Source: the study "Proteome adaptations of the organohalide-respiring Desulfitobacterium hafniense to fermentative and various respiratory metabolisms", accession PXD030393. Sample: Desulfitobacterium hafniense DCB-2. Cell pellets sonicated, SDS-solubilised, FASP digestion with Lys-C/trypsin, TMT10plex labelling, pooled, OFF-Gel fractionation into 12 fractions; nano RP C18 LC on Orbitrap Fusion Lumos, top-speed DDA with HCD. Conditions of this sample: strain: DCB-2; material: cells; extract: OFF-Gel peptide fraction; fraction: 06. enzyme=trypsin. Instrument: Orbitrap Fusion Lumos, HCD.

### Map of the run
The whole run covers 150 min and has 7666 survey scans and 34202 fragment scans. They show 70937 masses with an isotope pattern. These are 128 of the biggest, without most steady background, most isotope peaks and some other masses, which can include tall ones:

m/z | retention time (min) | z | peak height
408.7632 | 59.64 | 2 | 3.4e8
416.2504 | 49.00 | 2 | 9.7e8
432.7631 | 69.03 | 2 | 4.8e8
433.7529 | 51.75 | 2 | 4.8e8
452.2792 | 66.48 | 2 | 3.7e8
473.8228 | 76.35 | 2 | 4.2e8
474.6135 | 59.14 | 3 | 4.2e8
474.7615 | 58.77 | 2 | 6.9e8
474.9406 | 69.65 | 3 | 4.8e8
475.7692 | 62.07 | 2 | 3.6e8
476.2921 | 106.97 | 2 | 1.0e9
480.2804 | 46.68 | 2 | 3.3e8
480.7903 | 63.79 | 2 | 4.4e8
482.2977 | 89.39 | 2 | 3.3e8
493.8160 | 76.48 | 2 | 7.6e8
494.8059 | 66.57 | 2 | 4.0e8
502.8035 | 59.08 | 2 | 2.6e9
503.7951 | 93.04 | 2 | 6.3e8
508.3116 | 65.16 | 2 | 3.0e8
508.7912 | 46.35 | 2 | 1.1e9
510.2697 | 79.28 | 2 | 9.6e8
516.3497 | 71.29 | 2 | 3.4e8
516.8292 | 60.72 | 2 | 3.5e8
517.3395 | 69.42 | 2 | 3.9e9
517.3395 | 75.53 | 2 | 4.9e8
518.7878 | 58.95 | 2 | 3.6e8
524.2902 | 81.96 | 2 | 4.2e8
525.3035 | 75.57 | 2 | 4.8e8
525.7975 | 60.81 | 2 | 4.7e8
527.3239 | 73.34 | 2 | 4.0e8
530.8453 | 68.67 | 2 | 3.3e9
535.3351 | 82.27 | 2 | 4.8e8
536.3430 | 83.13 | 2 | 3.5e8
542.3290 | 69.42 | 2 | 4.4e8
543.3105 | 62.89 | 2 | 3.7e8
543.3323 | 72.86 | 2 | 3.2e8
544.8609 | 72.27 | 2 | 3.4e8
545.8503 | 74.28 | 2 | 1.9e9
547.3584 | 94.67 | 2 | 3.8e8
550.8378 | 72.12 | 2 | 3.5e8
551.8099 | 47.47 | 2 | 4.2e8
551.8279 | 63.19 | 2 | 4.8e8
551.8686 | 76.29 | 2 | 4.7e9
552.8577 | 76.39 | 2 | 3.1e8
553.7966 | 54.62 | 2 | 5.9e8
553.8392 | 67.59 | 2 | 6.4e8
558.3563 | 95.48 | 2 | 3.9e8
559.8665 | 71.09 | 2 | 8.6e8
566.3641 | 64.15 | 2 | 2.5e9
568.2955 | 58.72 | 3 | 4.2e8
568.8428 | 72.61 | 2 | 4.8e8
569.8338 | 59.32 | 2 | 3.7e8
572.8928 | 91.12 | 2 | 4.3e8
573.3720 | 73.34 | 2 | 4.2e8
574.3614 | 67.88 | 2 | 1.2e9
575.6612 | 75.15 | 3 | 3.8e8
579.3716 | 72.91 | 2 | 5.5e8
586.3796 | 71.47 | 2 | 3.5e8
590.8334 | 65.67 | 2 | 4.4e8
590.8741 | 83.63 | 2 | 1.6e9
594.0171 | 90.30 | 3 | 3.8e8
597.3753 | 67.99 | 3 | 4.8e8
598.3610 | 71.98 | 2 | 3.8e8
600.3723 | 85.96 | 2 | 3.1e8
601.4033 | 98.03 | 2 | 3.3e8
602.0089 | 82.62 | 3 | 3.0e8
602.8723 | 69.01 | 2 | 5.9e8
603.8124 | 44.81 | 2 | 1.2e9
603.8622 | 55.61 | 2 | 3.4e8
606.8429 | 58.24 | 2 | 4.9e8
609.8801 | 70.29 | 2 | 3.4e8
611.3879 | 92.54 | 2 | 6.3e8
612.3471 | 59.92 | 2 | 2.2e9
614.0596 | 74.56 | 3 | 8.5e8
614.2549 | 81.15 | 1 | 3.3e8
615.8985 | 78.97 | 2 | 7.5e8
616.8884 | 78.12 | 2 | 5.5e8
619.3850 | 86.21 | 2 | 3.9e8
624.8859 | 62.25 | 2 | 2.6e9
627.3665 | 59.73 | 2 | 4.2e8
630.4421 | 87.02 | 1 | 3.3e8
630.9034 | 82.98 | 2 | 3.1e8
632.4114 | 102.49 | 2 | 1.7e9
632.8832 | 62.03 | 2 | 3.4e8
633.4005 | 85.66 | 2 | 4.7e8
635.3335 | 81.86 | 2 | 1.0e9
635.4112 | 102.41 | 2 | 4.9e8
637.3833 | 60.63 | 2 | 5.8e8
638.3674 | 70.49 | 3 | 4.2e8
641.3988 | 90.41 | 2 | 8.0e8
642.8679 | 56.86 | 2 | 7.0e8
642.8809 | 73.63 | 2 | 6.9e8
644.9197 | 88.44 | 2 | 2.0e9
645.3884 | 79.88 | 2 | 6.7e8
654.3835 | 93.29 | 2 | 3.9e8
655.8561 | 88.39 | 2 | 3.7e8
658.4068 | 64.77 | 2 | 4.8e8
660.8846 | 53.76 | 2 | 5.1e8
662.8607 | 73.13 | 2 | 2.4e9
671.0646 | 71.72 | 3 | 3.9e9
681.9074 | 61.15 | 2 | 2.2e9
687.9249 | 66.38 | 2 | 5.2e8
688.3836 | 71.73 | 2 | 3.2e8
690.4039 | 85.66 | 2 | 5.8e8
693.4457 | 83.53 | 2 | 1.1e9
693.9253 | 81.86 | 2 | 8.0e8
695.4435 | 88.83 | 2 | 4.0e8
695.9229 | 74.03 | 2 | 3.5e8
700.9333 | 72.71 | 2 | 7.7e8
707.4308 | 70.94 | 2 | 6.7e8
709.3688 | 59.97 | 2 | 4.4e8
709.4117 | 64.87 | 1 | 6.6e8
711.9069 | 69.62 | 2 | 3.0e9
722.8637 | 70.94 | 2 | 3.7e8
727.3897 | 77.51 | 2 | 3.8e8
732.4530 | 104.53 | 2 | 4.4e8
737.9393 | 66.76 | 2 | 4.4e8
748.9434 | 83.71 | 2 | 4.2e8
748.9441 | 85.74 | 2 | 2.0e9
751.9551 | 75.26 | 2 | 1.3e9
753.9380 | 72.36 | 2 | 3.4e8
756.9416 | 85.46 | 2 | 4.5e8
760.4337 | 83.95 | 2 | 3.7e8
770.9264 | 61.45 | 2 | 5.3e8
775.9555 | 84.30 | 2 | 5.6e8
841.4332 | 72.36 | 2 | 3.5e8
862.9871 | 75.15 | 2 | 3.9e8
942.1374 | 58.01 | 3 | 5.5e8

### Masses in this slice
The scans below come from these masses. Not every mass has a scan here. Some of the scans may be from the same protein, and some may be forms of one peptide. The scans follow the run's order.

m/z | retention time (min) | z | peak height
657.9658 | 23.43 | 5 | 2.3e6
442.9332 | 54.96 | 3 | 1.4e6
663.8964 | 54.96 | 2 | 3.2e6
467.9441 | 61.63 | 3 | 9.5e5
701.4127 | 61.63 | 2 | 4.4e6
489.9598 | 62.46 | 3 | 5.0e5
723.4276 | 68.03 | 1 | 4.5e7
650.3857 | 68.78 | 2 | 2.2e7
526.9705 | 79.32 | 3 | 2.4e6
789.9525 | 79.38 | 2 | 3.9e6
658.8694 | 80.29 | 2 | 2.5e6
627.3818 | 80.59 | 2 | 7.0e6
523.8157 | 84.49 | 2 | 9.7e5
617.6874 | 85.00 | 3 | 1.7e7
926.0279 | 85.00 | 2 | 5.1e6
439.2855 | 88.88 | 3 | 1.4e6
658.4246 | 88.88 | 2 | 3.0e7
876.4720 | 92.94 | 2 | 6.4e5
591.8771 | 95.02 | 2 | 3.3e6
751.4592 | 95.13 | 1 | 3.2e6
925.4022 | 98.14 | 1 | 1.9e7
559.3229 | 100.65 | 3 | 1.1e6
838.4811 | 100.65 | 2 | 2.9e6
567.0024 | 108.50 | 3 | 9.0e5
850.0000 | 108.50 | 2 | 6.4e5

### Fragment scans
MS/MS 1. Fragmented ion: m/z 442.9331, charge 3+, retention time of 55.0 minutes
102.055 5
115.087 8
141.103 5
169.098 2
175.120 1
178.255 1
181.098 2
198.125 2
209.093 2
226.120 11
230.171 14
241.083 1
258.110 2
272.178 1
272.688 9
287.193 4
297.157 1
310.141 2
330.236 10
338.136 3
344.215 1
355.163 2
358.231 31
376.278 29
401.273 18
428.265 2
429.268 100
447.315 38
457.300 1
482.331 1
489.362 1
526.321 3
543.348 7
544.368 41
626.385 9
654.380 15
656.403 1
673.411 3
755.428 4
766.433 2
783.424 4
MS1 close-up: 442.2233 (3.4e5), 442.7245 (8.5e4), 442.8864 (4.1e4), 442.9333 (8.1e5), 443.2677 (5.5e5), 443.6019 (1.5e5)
Identified fragments:
102.055  imm(E)
141.103  int. AP-28
169.098  int. AP
198.125  int. PQ-28
226.120  int. PQ
230.171  intact tag
258.110  int. QE
272.688  y3^2+
287.193  b1
297.157  int. APQ
330.236  a2
355.163  int. PQE
358.231  b2
376.278  y1
401.273  a3
429.268  b3
447.315  y2
526.321  b4
544.368  y3
626.385  a5
654.380  b5
673.411  y4
755.428  a6
783.424  b6
Top hit: [TMT6plex]-GAAPQEPAK[TMT6plex] - confident, 99%
From: Molybdenum ABC transporter, periplasmic molybdate-binding protein (Dhaf_4560, B8FWR3)

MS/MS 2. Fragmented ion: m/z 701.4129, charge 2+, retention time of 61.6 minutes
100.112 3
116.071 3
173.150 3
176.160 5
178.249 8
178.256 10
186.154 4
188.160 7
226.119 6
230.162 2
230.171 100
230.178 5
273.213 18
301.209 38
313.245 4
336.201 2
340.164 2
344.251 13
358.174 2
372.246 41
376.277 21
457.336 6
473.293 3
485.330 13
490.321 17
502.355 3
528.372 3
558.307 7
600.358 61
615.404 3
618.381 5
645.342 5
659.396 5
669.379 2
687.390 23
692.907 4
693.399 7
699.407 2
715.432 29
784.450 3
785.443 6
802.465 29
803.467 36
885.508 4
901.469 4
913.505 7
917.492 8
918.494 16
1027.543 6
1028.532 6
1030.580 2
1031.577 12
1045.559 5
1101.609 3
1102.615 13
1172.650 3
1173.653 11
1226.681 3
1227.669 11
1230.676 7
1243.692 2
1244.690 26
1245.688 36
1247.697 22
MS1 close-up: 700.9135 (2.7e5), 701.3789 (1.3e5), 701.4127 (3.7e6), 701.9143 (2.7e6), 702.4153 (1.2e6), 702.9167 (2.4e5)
Identified fragments:
226.119  int. PQ
230.171  intact tag
273.213  a1
301.209  b1
340.164  int. PQN
344.251  a2
372.246  b2
376.277  y1
457.336  a3
473.293  y2-17
485.330  b3
490.321  y2
600.358  b4
618.381  y3
659.396  a5
669.379  b5-18
687.390  b5
715.432  y4
784.450  b6
785.443  y5-17
802.465  y5
917.492  y6
1030.580  y7
1101.609  y8
Top hit: [TMT6plex]-AALDSPQNK[TMT6plex] - confident, 99%
From: Helix-turn-helix domain protein (Dhaf_4801, B8FZ44)

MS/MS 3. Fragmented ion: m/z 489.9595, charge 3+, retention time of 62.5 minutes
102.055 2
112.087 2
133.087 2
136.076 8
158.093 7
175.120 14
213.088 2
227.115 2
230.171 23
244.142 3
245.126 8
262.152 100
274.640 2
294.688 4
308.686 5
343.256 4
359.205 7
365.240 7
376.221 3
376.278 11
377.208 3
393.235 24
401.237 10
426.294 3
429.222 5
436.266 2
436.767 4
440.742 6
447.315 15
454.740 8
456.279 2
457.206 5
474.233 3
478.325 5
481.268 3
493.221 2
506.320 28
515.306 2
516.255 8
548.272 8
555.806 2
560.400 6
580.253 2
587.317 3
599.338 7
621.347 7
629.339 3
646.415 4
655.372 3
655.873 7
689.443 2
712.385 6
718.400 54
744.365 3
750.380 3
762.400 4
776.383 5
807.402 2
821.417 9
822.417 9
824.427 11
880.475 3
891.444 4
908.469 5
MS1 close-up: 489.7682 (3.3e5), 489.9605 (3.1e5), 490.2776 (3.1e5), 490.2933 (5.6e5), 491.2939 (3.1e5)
Identified fragments:
102.055  imm(E)
112.087  imm(R-17)
136.076  imm(Y)
230.171  intact tag
308.686  b3^2+
376.278  y1
447.315  y2
454.740  b5^2+
560.400  y3
599.338  b3-17
689.443  y4
762.400  b4-17
880.475  a5
891.444  b5-17
908.469  b5
Top hit: [TMT6plex]-RTEYELAK[TMT6plex] - probable, 90%
From: DNA topoisomerase (ATP-hydrolyzing) (Dhaf_2677, B8FW91)

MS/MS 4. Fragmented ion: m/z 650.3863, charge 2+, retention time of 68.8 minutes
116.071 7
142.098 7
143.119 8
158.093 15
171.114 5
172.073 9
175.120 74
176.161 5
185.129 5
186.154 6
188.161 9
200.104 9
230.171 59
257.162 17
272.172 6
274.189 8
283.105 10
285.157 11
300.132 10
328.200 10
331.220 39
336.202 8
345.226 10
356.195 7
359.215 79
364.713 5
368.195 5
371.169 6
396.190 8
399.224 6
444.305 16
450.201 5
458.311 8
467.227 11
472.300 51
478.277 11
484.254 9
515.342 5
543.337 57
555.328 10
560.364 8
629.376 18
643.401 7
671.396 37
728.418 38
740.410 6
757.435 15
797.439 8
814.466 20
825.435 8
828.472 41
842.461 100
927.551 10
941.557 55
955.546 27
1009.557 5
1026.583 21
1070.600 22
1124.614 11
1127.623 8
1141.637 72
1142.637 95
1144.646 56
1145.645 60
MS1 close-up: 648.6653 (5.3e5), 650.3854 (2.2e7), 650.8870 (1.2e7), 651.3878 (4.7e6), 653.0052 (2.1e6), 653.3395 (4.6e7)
Identified fragments:
143.119  int. AV-28
158.093  y1-17
171.114  int. AV
172.073  int. GN
175.120  y1
185.129  int. IA
200.104  int. AQ
230.171  intact tag
257.162  y2-17
274.189  y2
285.157  int. GNL
300.132  int. QGN
328.200  y3-17
331.220  a1
345.226  y3
356.195  int. GNLA
359.215  b1
371.169  int. AQGN
444.305  a2
458.311  y4
472.300  b2
515.342  a3
543.337  b3
555.328  y5-17
629.376  y6
643.401  a4
671.396  b4
728.418  b5
740.410  y7-17
757.435  y7
814.466  a6
825.435  b6-17
828.472  y8
842.461  b6
927.551  a7
941.557  y9
955.546  b7
1009.557  b8-17
1026.583  b8
Top hit: [TMT6plex]-EIAQGNLAVR - confident, 99%
From: Methyl-accepting chemotaxis sensory transducer (Dhaf_1373, B8G2B1)

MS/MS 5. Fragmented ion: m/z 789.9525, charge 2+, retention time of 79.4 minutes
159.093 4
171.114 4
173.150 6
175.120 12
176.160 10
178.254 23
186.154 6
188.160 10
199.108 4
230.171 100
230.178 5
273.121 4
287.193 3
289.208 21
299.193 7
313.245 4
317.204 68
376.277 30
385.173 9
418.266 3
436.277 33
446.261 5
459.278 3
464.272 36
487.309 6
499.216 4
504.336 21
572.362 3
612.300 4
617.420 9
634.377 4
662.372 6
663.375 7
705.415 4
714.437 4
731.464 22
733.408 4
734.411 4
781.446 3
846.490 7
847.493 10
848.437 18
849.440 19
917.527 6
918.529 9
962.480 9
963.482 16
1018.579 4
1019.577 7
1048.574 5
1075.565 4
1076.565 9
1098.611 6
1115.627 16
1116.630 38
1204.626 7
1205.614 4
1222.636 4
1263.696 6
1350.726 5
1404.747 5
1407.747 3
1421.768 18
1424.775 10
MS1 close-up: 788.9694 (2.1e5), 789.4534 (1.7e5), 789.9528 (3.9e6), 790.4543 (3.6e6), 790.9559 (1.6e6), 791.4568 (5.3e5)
Identified fragments:
171.114  int. PT-28
199.108  int. PT
230.171  intact tag
289.208  a1
317.204  b1
376.277  y1
385.173  int. PTAD
436.277  a2
446.261  b2-18
464.272  b2
487.309  y2-17
499.216  int. PTADN
504.336  y2
612.300  int. PTADNL
617.420  y3
634.377  a4
662.372  b4
705.415  a5
714.437  y4-17
731.464  y4
733.408  b5
846.490  y5
848.437  b6
849.440  b6 M+1
917.527  y6
962.480  b7
1018.579  y7
1075.565  b8
1098.611  y8-17
1115.627  y8
Top hit: [TMT6plex]-SFPTADNLQK[TMT6plex] - confident, 99%
From: Helix-turn-helix domain protein (Dhaf_4801, B8FZ44)

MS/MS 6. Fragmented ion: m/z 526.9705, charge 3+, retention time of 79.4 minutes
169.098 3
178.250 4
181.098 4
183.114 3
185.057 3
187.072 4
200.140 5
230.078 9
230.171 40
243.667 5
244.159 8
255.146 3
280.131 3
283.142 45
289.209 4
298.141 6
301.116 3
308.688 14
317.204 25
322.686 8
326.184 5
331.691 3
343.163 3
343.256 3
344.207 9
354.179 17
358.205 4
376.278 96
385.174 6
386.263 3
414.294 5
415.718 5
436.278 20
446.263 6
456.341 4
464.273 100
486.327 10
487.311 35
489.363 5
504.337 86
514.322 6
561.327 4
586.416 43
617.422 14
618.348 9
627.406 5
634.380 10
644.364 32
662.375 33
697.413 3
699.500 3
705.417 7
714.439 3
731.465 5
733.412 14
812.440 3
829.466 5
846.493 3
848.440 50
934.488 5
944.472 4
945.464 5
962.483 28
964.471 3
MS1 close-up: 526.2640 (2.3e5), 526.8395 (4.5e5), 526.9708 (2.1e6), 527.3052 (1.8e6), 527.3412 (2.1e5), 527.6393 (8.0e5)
The same neutral mass as scan 5, in a different charge state and at about the same time. The peaks in common include that scan's b5, b6, b7, y1, y2, y3, y4 and y5.
Identified fragments:
187.072  int. AD
230.078  int. DN
230.171  intact tag
244.159  y2-17^2+
289.209  a1
301.116  int. ADN
317.204  b1
343.163  int. DNL
376.278  y1
385.174  int. PTAD
436.278  a2
446.263  b2-18
464.273  b2
486.327  y2-18
487.311  y2-17
504.337  y2
561.327  b3
617.422  y3
634.380  a4
644.364  b4-18
662.375  b4
705.417  a5
714.439  y4-17
731.465  y4
733.412  b5
829.466  y5-17
846.493  y5
848.440  b6
934.488  a7
944.472  b7-18
945.464  b7-17
962.483  b7
Top hit: [TMT6plex]-SFPTADNLQK[TMT6plex] - confident, 99%
From: Helix-turn-helix domain protein (Dhaf_4801, B8FZ44)

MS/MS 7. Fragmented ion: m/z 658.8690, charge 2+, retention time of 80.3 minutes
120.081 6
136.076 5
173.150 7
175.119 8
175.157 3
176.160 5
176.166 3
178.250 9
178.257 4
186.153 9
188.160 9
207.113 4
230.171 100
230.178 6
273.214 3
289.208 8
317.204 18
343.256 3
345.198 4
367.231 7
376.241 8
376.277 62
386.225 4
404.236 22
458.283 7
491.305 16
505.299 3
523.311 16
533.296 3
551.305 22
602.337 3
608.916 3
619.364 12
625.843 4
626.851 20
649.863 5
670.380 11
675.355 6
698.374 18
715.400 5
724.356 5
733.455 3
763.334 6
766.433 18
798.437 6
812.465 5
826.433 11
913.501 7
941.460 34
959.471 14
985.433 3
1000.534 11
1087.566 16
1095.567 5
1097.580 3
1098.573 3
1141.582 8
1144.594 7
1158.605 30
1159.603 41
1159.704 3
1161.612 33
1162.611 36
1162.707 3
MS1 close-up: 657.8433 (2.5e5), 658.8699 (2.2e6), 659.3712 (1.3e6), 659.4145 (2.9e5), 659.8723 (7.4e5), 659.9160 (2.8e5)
Identified fragments:
120.081  imm(F)
230.171  intact tag
289.208  a1
317.204  b1
376.241  a2
376.277  y1
386.225  b2-18
404.236  b2
491.305  y2
523.311  a3
533.296  b3-18
551.305  b3
602.337  y3-17
619.364  y3
649.863  precursor-18^2+
670.380  a4
698.374  b4
766.433  y4
798.437  a5
826.433  b5
913.501  y5
941.460  b6
1000.534  y6
Top hit: [TMT6plex]-SSFFQDK[TMT6plex] - confident, 99%
From: Histidine kinase (Dhaf_0099, B8FY63)

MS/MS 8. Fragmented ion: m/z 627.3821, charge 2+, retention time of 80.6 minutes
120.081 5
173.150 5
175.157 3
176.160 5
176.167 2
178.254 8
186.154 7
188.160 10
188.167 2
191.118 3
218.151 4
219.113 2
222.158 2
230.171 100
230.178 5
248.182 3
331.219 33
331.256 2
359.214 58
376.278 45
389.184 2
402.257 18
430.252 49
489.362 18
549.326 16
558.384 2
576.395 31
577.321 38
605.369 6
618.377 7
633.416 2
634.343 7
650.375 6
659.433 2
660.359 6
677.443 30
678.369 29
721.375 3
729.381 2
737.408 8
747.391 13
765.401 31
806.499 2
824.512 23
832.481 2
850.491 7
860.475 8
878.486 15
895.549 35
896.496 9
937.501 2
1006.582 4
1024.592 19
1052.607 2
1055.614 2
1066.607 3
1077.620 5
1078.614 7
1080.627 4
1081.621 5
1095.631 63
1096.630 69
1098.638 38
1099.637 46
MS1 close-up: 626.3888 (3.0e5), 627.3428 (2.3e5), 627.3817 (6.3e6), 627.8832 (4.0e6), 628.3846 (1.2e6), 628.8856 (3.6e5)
Identified fragments:
120.081  imm(F)
191.118  int. AF-28
219.113  int. AF
230.171  intact tag
331.219  a1
359.214  b1
376.278  y1
402.257  a2
430.252  b2
489.362  y2
549.326  a3
558.384  y3-18
576.395  y3
577.321  b3
618.377  precursor-18^2+
650.375  a4
659.433  y4-18
660.359  b4-18
677.443  y4
678.369  b4
737.408  a5
747.391  b5-18
765.401  b5
806.499  y5-18
824.512  y5
850.491  a6
860.475  b6-18
878.486  b6
895.549  y6
Top hit: [TMT6plex]-EAFTSLK[TMT6plex] - confident, 99%
From: Molybdenum ABC transporter, periplasmic molybdate-binding protein (Dhaf_4560, B8FWR3)

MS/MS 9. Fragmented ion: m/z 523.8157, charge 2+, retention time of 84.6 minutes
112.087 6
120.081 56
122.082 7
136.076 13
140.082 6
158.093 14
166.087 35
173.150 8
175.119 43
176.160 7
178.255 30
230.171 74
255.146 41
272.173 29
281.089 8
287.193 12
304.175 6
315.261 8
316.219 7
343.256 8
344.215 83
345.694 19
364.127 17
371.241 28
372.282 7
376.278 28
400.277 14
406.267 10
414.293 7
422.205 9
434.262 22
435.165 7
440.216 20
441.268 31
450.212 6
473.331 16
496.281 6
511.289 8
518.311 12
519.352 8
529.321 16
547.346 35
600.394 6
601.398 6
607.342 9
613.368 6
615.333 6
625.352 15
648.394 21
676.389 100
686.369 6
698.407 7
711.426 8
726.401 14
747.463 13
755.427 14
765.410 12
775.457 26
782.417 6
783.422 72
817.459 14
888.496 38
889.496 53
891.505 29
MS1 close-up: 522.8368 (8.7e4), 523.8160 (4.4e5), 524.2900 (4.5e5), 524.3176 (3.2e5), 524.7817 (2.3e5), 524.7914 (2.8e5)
Identified fragments:
112.087  imm(R-17)
120.081  imm(F)
158.093  y1-17
175.119  y1
230.171  intact tag
255.146  y2-17
272.173  y2
287.193  b1
371.241  y3
406.267  a2
434.262  b2
519.352  a3
547.346  b3
613.368  y5
648.394  a4
676.389  b4
747.463  a5
775.457  b5
Top hit: [TMT6plex]-GFLEVPR - confident, 99%
From: MFS transporter (Dhaf_4648, B8FXP6)

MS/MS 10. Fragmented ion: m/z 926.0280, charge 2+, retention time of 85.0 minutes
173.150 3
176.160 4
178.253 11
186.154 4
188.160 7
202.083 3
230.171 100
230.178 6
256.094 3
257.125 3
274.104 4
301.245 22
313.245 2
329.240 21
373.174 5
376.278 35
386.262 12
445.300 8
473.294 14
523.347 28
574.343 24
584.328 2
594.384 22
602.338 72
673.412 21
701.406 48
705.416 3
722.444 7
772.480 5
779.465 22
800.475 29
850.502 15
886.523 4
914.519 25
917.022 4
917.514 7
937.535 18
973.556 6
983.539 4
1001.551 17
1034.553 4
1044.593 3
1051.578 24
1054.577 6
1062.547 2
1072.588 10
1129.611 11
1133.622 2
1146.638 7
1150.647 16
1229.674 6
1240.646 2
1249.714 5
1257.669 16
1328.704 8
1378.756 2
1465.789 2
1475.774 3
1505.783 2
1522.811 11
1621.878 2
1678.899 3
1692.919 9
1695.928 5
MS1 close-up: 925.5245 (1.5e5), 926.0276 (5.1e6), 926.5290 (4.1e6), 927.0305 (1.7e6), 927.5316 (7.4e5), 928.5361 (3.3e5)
Identified fragments:
202.083  int. NS
230.171  intact tag
256.094  int. GSE-18
257.125  int. AGQ
274.104  int. GSE
301.245  a1
329.240  b1
373.174  int. GSEV
376.278  y1
386.262  b2
445.300  a3
473.294  b3
523.347  y2
574.343  a4
584.328  b4-18
594.384  y3
602.338  b4
673.412  a5
701.406  b5
705.416  y4-17
722.444  y4
772.480  a6
779.465  y5
800.475  b6
850.502  y6
886.523  a7
914.519  b7
917.022  precursor-18^2+
917.514  precursor-17^2+
937.535  y7
973.556  a8
983.539  b8-18
1001.551  b8
1034.553  y8-17
1044.593  a9
1051.578  y8
1054.577  b9-18
1072.588  b9
1129.611  b10
1133.622  y9-17
1150.647  y9
1229.674  a11
1240.646  b11-17
1249.714  y10
1257.669  b11
1328.704  b12
1378.756  y11
1465.789  y12
1475.774  b13
1505.783  y13-17
1522.811  y13
Top hit: [TMT6plex]-VGSEVVNSAGQAFK[TMT6plex] - confident, 99%
From: Methyl-accepting chemotaxis sensory transducer (Dhaf_1373, B8G2B1)

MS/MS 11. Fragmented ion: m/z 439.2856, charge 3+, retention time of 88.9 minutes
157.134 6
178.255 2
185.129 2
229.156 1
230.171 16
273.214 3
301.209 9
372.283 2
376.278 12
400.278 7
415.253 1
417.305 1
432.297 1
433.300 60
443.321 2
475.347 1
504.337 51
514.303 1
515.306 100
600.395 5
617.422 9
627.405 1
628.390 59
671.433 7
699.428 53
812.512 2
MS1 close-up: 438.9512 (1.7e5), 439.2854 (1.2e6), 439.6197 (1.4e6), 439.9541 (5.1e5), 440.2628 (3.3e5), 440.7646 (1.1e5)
Identified fragments:
157.134  int. LA-28
185.129  int. LA
230.171  intact tag
273.214  a1
301.209  b1
372.283  a2
376.278  y1
400.278  b2
433.300  y2
504.337  y3
515.306  b3
600.395  y4-17
617.422  y4
628.390  b4
671.433  y5-17
699.428  b5
812.512  b6
Top hit: [TMT6plex]-AVDLALAGK[TMT6plex] - confident, 99%
From: Methyl-accepting chemotaxis sensory transducer (Dhaf_1373, B8G2B1)

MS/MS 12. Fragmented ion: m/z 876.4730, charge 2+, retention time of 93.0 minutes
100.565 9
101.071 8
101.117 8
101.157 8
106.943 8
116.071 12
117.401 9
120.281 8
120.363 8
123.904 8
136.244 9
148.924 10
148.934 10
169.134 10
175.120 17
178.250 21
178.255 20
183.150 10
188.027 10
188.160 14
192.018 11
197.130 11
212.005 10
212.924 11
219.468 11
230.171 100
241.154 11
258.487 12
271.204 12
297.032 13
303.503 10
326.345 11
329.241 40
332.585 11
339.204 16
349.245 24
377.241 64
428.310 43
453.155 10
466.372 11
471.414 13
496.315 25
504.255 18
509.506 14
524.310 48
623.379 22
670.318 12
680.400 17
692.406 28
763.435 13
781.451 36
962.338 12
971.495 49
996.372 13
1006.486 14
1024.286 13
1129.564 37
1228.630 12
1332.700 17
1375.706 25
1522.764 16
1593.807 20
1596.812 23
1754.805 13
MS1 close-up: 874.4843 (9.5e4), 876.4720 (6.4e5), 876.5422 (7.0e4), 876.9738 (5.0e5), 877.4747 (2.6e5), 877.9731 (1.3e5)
Identified fragments:
101.071  imm(Q)
175.120  y1
230.171  intact tag
339.204  int. PIQ
349.245  a1
377.241  b1
496.315  a2
504.255  y4
524.310  b2
623.379  b3
680.400  b4
763.435  b5-18
781.451  b5
971.495  y8
1129.564  y10
1228.630  y11
1375.706  y12
Top hit: [TMT6plex]-FFVGTPIQENSQR - confident, 99%
From: C4-dicarboxylate transporter/malic acid transport protein (Dhaf_0897, B8FY73)

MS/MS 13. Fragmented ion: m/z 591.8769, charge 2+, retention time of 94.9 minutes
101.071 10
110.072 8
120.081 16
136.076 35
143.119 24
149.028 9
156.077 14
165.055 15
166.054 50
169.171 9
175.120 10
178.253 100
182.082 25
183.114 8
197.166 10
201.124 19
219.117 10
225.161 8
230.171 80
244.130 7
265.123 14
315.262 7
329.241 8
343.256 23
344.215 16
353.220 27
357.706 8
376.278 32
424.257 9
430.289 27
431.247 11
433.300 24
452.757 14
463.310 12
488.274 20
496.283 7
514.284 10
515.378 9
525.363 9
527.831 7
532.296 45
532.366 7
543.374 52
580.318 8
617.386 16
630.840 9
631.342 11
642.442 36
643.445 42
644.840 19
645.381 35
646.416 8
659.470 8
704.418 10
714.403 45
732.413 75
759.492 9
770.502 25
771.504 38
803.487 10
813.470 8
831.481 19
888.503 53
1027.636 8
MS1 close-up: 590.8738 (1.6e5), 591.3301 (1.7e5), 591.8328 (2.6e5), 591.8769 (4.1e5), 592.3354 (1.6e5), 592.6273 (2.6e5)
Identified fragments: no ion series assigned
Top hit: unknown

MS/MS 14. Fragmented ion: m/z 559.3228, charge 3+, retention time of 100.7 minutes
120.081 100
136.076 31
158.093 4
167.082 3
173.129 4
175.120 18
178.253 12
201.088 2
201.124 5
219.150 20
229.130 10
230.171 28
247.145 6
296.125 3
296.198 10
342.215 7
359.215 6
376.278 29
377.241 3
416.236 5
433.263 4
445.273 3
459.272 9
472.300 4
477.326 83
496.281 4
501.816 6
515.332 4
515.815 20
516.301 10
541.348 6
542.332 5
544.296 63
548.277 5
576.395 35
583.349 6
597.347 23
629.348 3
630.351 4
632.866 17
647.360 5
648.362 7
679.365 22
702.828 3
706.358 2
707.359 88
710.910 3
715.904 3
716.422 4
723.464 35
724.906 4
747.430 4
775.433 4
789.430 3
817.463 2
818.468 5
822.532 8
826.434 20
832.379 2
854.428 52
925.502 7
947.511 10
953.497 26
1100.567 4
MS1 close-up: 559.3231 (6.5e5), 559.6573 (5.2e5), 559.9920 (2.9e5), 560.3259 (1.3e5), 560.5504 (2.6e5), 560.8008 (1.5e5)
Identified fragments:
120.081  imm(F)
136.076  imm(Y)
173.129  int. VT-28
201.124  int. VT
219.150  int. FV-28
230.171  intact tag
247.145  int. FV
359.215  b1
376.278  y1
416.236  b2
477.326  y2
516.301  a3
544.296  b3
576.395  y3
679.365  a4
707.359  b4
723.464  y4
822.532  y5
826.434  a5
854.428  b5
925.502  a6
953.497  b6
1100.567  b7
Top hit: [TMT6plex]-EGQYFVFVTK[TMT6plex] - confident, 99%
From: DNA topoisomerase (ATP-hydrolyzing) (Dhaf_2677, B8FW91)

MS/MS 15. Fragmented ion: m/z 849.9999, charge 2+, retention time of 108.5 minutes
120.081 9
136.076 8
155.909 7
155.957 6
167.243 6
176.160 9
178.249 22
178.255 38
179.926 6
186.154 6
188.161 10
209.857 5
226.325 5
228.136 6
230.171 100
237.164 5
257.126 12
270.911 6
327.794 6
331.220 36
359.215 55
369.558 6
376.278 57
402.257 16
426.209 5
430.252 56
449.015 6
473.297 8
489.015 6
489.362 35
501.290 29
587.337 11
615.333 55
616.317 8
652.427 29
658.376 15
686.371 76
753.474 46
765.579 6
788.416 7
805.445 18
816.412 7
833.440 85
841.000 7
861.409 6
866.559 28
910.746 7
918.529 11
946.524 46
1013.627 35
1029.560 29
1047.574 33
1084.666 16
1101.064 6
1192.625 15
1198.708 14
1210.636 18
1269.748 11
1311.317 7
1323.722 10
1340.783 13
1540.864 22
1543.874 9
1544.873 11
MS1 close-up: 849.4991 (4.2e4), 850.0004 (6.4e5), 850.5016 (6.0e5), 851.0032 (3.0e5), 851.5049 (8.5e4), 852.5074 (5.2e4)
Identified fragments:
120.081  imm(F)
136.076  imm(Y)
230.171  intact tag
257.126  int. AAN
331.220  a1
359.215  b1
376.278  y1
402.257  a2
430.252  b2
473.297  a3
489.362  y2
501.290  b3
587.337  a4
615.333  b4
652.427  y3
658.376  a5
686.371  b5
753.474  y4
805.445  a6
816.412  b6-17
833.440  b6
841.000  precursor-18^2+
866.559  y5
918.529  a7
946.524  b7
1013.627  y6
1029.560  b8-18
1047.574  b8
1084.666  y7
1192.625  b9-18
1198.708  y8
1210.636  b9
1269.748  y9
1323.722  b10
1340.783  y10
Top hit: [TMT6plex]-EAANAFLTYLK[TMT6plex] - confident, 99%
From: Molybdenum ABC transporter, periplasmic molybdate-binding protein (Dhaf_4560, B8FWR3)

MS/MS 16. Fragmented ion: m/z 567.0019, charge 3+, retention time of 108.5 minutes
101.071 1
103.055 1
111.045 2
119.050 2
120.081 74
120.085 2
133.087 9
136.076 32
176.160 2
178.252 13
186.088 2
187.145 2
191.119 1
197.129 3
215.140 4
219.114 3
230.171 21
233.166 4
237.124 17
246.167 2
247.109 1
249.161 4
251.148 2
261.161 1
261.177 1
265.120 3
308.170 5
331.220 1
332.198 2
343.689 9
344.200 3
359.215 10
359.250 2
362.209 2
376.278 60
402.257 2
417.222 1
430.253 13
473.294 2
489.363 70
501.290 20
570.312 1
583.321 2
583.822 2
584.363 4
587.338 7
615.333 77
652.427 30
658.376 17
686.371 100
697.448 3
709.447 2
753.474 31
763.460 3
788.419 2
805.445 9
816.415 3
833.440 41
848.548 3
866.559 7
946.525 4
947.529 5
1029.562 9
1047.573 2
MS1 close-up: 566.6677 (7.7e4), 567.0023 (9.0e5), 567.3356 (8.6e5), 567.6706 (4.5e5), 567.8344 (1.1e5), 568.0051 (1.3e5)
The same neutral mass as scan 15, at another charge and at about the same time. Shared peaks include scan 15's b6, b7, b8, y1, y2, y3, y4 and y5.
Identified fragments:
120.081  imm(F)
136.076  imm(Y)
186.088  int. AN
187.145  int. LT-28
191.119  int. AF-28
197.129  int. LT-18
215.140  int. LT
219.114  int. AF
230.171  intact tag
233.166  int. FL-28
237.124  int. TY-28
247.109  int. TY-18
261.161  int. FL
265.120  int. TY
331.220  a1
332.198  int. AFL
344.200  int. FLT-18
359.215  b1
359.250  y1-17
362.209  int. FLT
376.278  y1
402.257  a2
430.253  b2
473.294  a3
489.363  y2
501.290  b3
587.338  a4
615.333  b4
652.427  y3
658.376  a5
686.371  b5
753.474  y4
805.445  a6
816.415  b6-17
833.440  b6
848.548  y5-18
866.559  y5
946.525  b7
947.529  b7 M+1
1029.562  b8-18
1047.573  b8
Top hit: [TMT6plex]-EAANAFLTYLK[TMT6plex] - confident, 99%
From: Molybdenum ABC transporter, periplasmic molybdate-binding protein (Dhaf_4560, B8FWR3)

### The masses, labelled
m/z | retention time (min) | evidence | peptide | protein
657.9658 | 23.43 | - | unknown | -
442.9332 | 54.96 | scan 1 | [TMT6plex]-GAAPQEPAK[TMT6plex] | Molybdenum ABC transporter, periplasmic molybdate-binding protein (B8FWR3)
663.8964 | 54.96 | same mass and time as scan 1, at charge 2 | [TMT6plex]-GAAPQEPAK[TMT6plex] | Molybdenum ABC transporter, periplasmic molybdate-binding protein (B8FWR3)
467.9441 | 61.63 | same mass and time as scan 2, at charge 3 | [TMT6plex]-AALDSPQNK[TMT6plex] | Helix-turn-helix domain protein (B8FZ44)
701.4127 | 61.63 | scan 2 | [TMT6plex]-AALDSPQNK[TMT6plex] | Helix-turn-helix domain protein (B8FZ44)
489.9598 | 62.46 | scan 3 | [TMT6plex]-RTEYELAK[TMT6plex] | DNA topoisomerase (ATP-hydrolyzing) (B8FW91)
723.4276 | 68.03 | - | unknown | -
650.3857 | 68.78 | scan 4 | [TMT6plex]-EIAQGNLAVR | Methyl-accepting chemotaxis sensory transducer (B8G2B1)
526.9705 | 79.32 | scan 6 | [TMT6plex]-SFPTADNLQK[TMT6plex] | Helix-turn-helix domain protein (B8FZ44)
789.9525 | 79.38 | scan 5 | [TMT6plex]-SFPTADNLQK[TMT6plex] | Helix-turn-helix domain protein (B8FZ44)
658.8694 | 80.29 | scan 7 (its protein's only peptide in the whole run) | [TMT6plex]-SSFFQDK[TMT6plex] | Histidine kinase (B8FY63) (rests on one peptide)
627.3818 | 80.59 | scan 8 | [TMT6plex]-EAFTSLK[TMT6plex] | Molybdenum ABC transporter, periplasmic molybdate-binding protein (B8FWR3)
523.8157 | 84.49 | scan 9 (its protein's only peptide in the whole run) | [TMT6plex]-GFLEVPR | MFS transporter (B8FXP6) (rests on one peptide)
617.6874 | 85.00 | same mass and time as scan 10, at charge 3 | [TMT6plex]-VGSEVVNSAGQAFK[TMT6plex] | Methyl-accepting chemotaxis sensory transducer (B8G2B1)
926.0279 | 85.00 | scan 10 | [TMT6plex]-VGSEVVNSAGQAFK[TMT6plex] | Methyl-accepting chemotaxis sensory transducer (B8G2B1)
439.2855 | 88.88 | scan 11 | [TMT6plex]-AVDLALAGK[TMT6plex] | Methyl-accepting chemotaxis sensory transducer (B8G2B1)
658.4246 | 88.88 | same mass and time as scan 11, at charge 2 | [TMT6plex]-AVDLALAGK[TMT6plex] | Methyl-accepting chemotaxis sensory transducer (B8G2B1)
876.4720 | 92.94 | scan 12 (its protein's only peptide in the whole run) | [TMT6plex]-FFVGTPIQENSQR | C4-dicarboxylate transporter/malic acid transport protein (B8FY73) (rests on one peptide)
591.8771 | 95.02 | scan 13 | unknown | -
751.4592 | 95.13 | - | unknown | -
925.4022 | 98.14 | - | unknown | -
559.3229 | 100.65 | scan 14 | [TMT6plex]-EGQYFVFVTK[TMT6plex] | DNA topoisomerase (ATP-hydrolyzing) (B8FW91)
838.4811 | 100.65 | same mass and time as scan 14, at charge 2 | [TMT6plex]-EGQYFVFVTK[TMT6plex] | DNA topoisomerase (ATP-hydrolyzing) (B8FW91)
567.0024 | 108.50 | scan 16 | [TMT6plex]-EAANAFLTYLK[TMT6plex] | Molybdenum ABC transporter, periplasmic molybdate-binding protein (B8FWR3)
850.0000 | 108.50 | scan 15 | [TMT6plex]-EAANAFLTYLK[TMT6plex] | Molybdenum ABC transporter, periplasmic molybdate-binding protein (B8FWR3)

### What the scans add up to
- Scans 1, 8, 15 and 16: 3 peptides of Molybdenum ABC transporter, periplasmic molybdate-binding protein (Dhaf_4560, B8FWR3). These scans cover residues 39-47, 173-179 and 250-260 of its 279 residues.
- Scans 2, 5 and 6: 2 peptides of Helix-turn-helix domain protein (Dhaf_4801, B8FZ44). These scans cover residues 36-45 and 80-88 of its 261 residues.
- Scans 3 and 14: 2 peptides of DNA topoisomerase (ATP-hydrolyzing) (Dhaf_2677, B8FW91). These scans cover residues 365-372 and 607-616 of its 808 residues.
- Scans 4, 10 and 11: 3 peptides of Methyl-accepting chemotaxis sensory transducer (Dhaf_1373, B8G2B1). These scans cover residues 133-141, 228-237 and 470-483 of its 571 residues.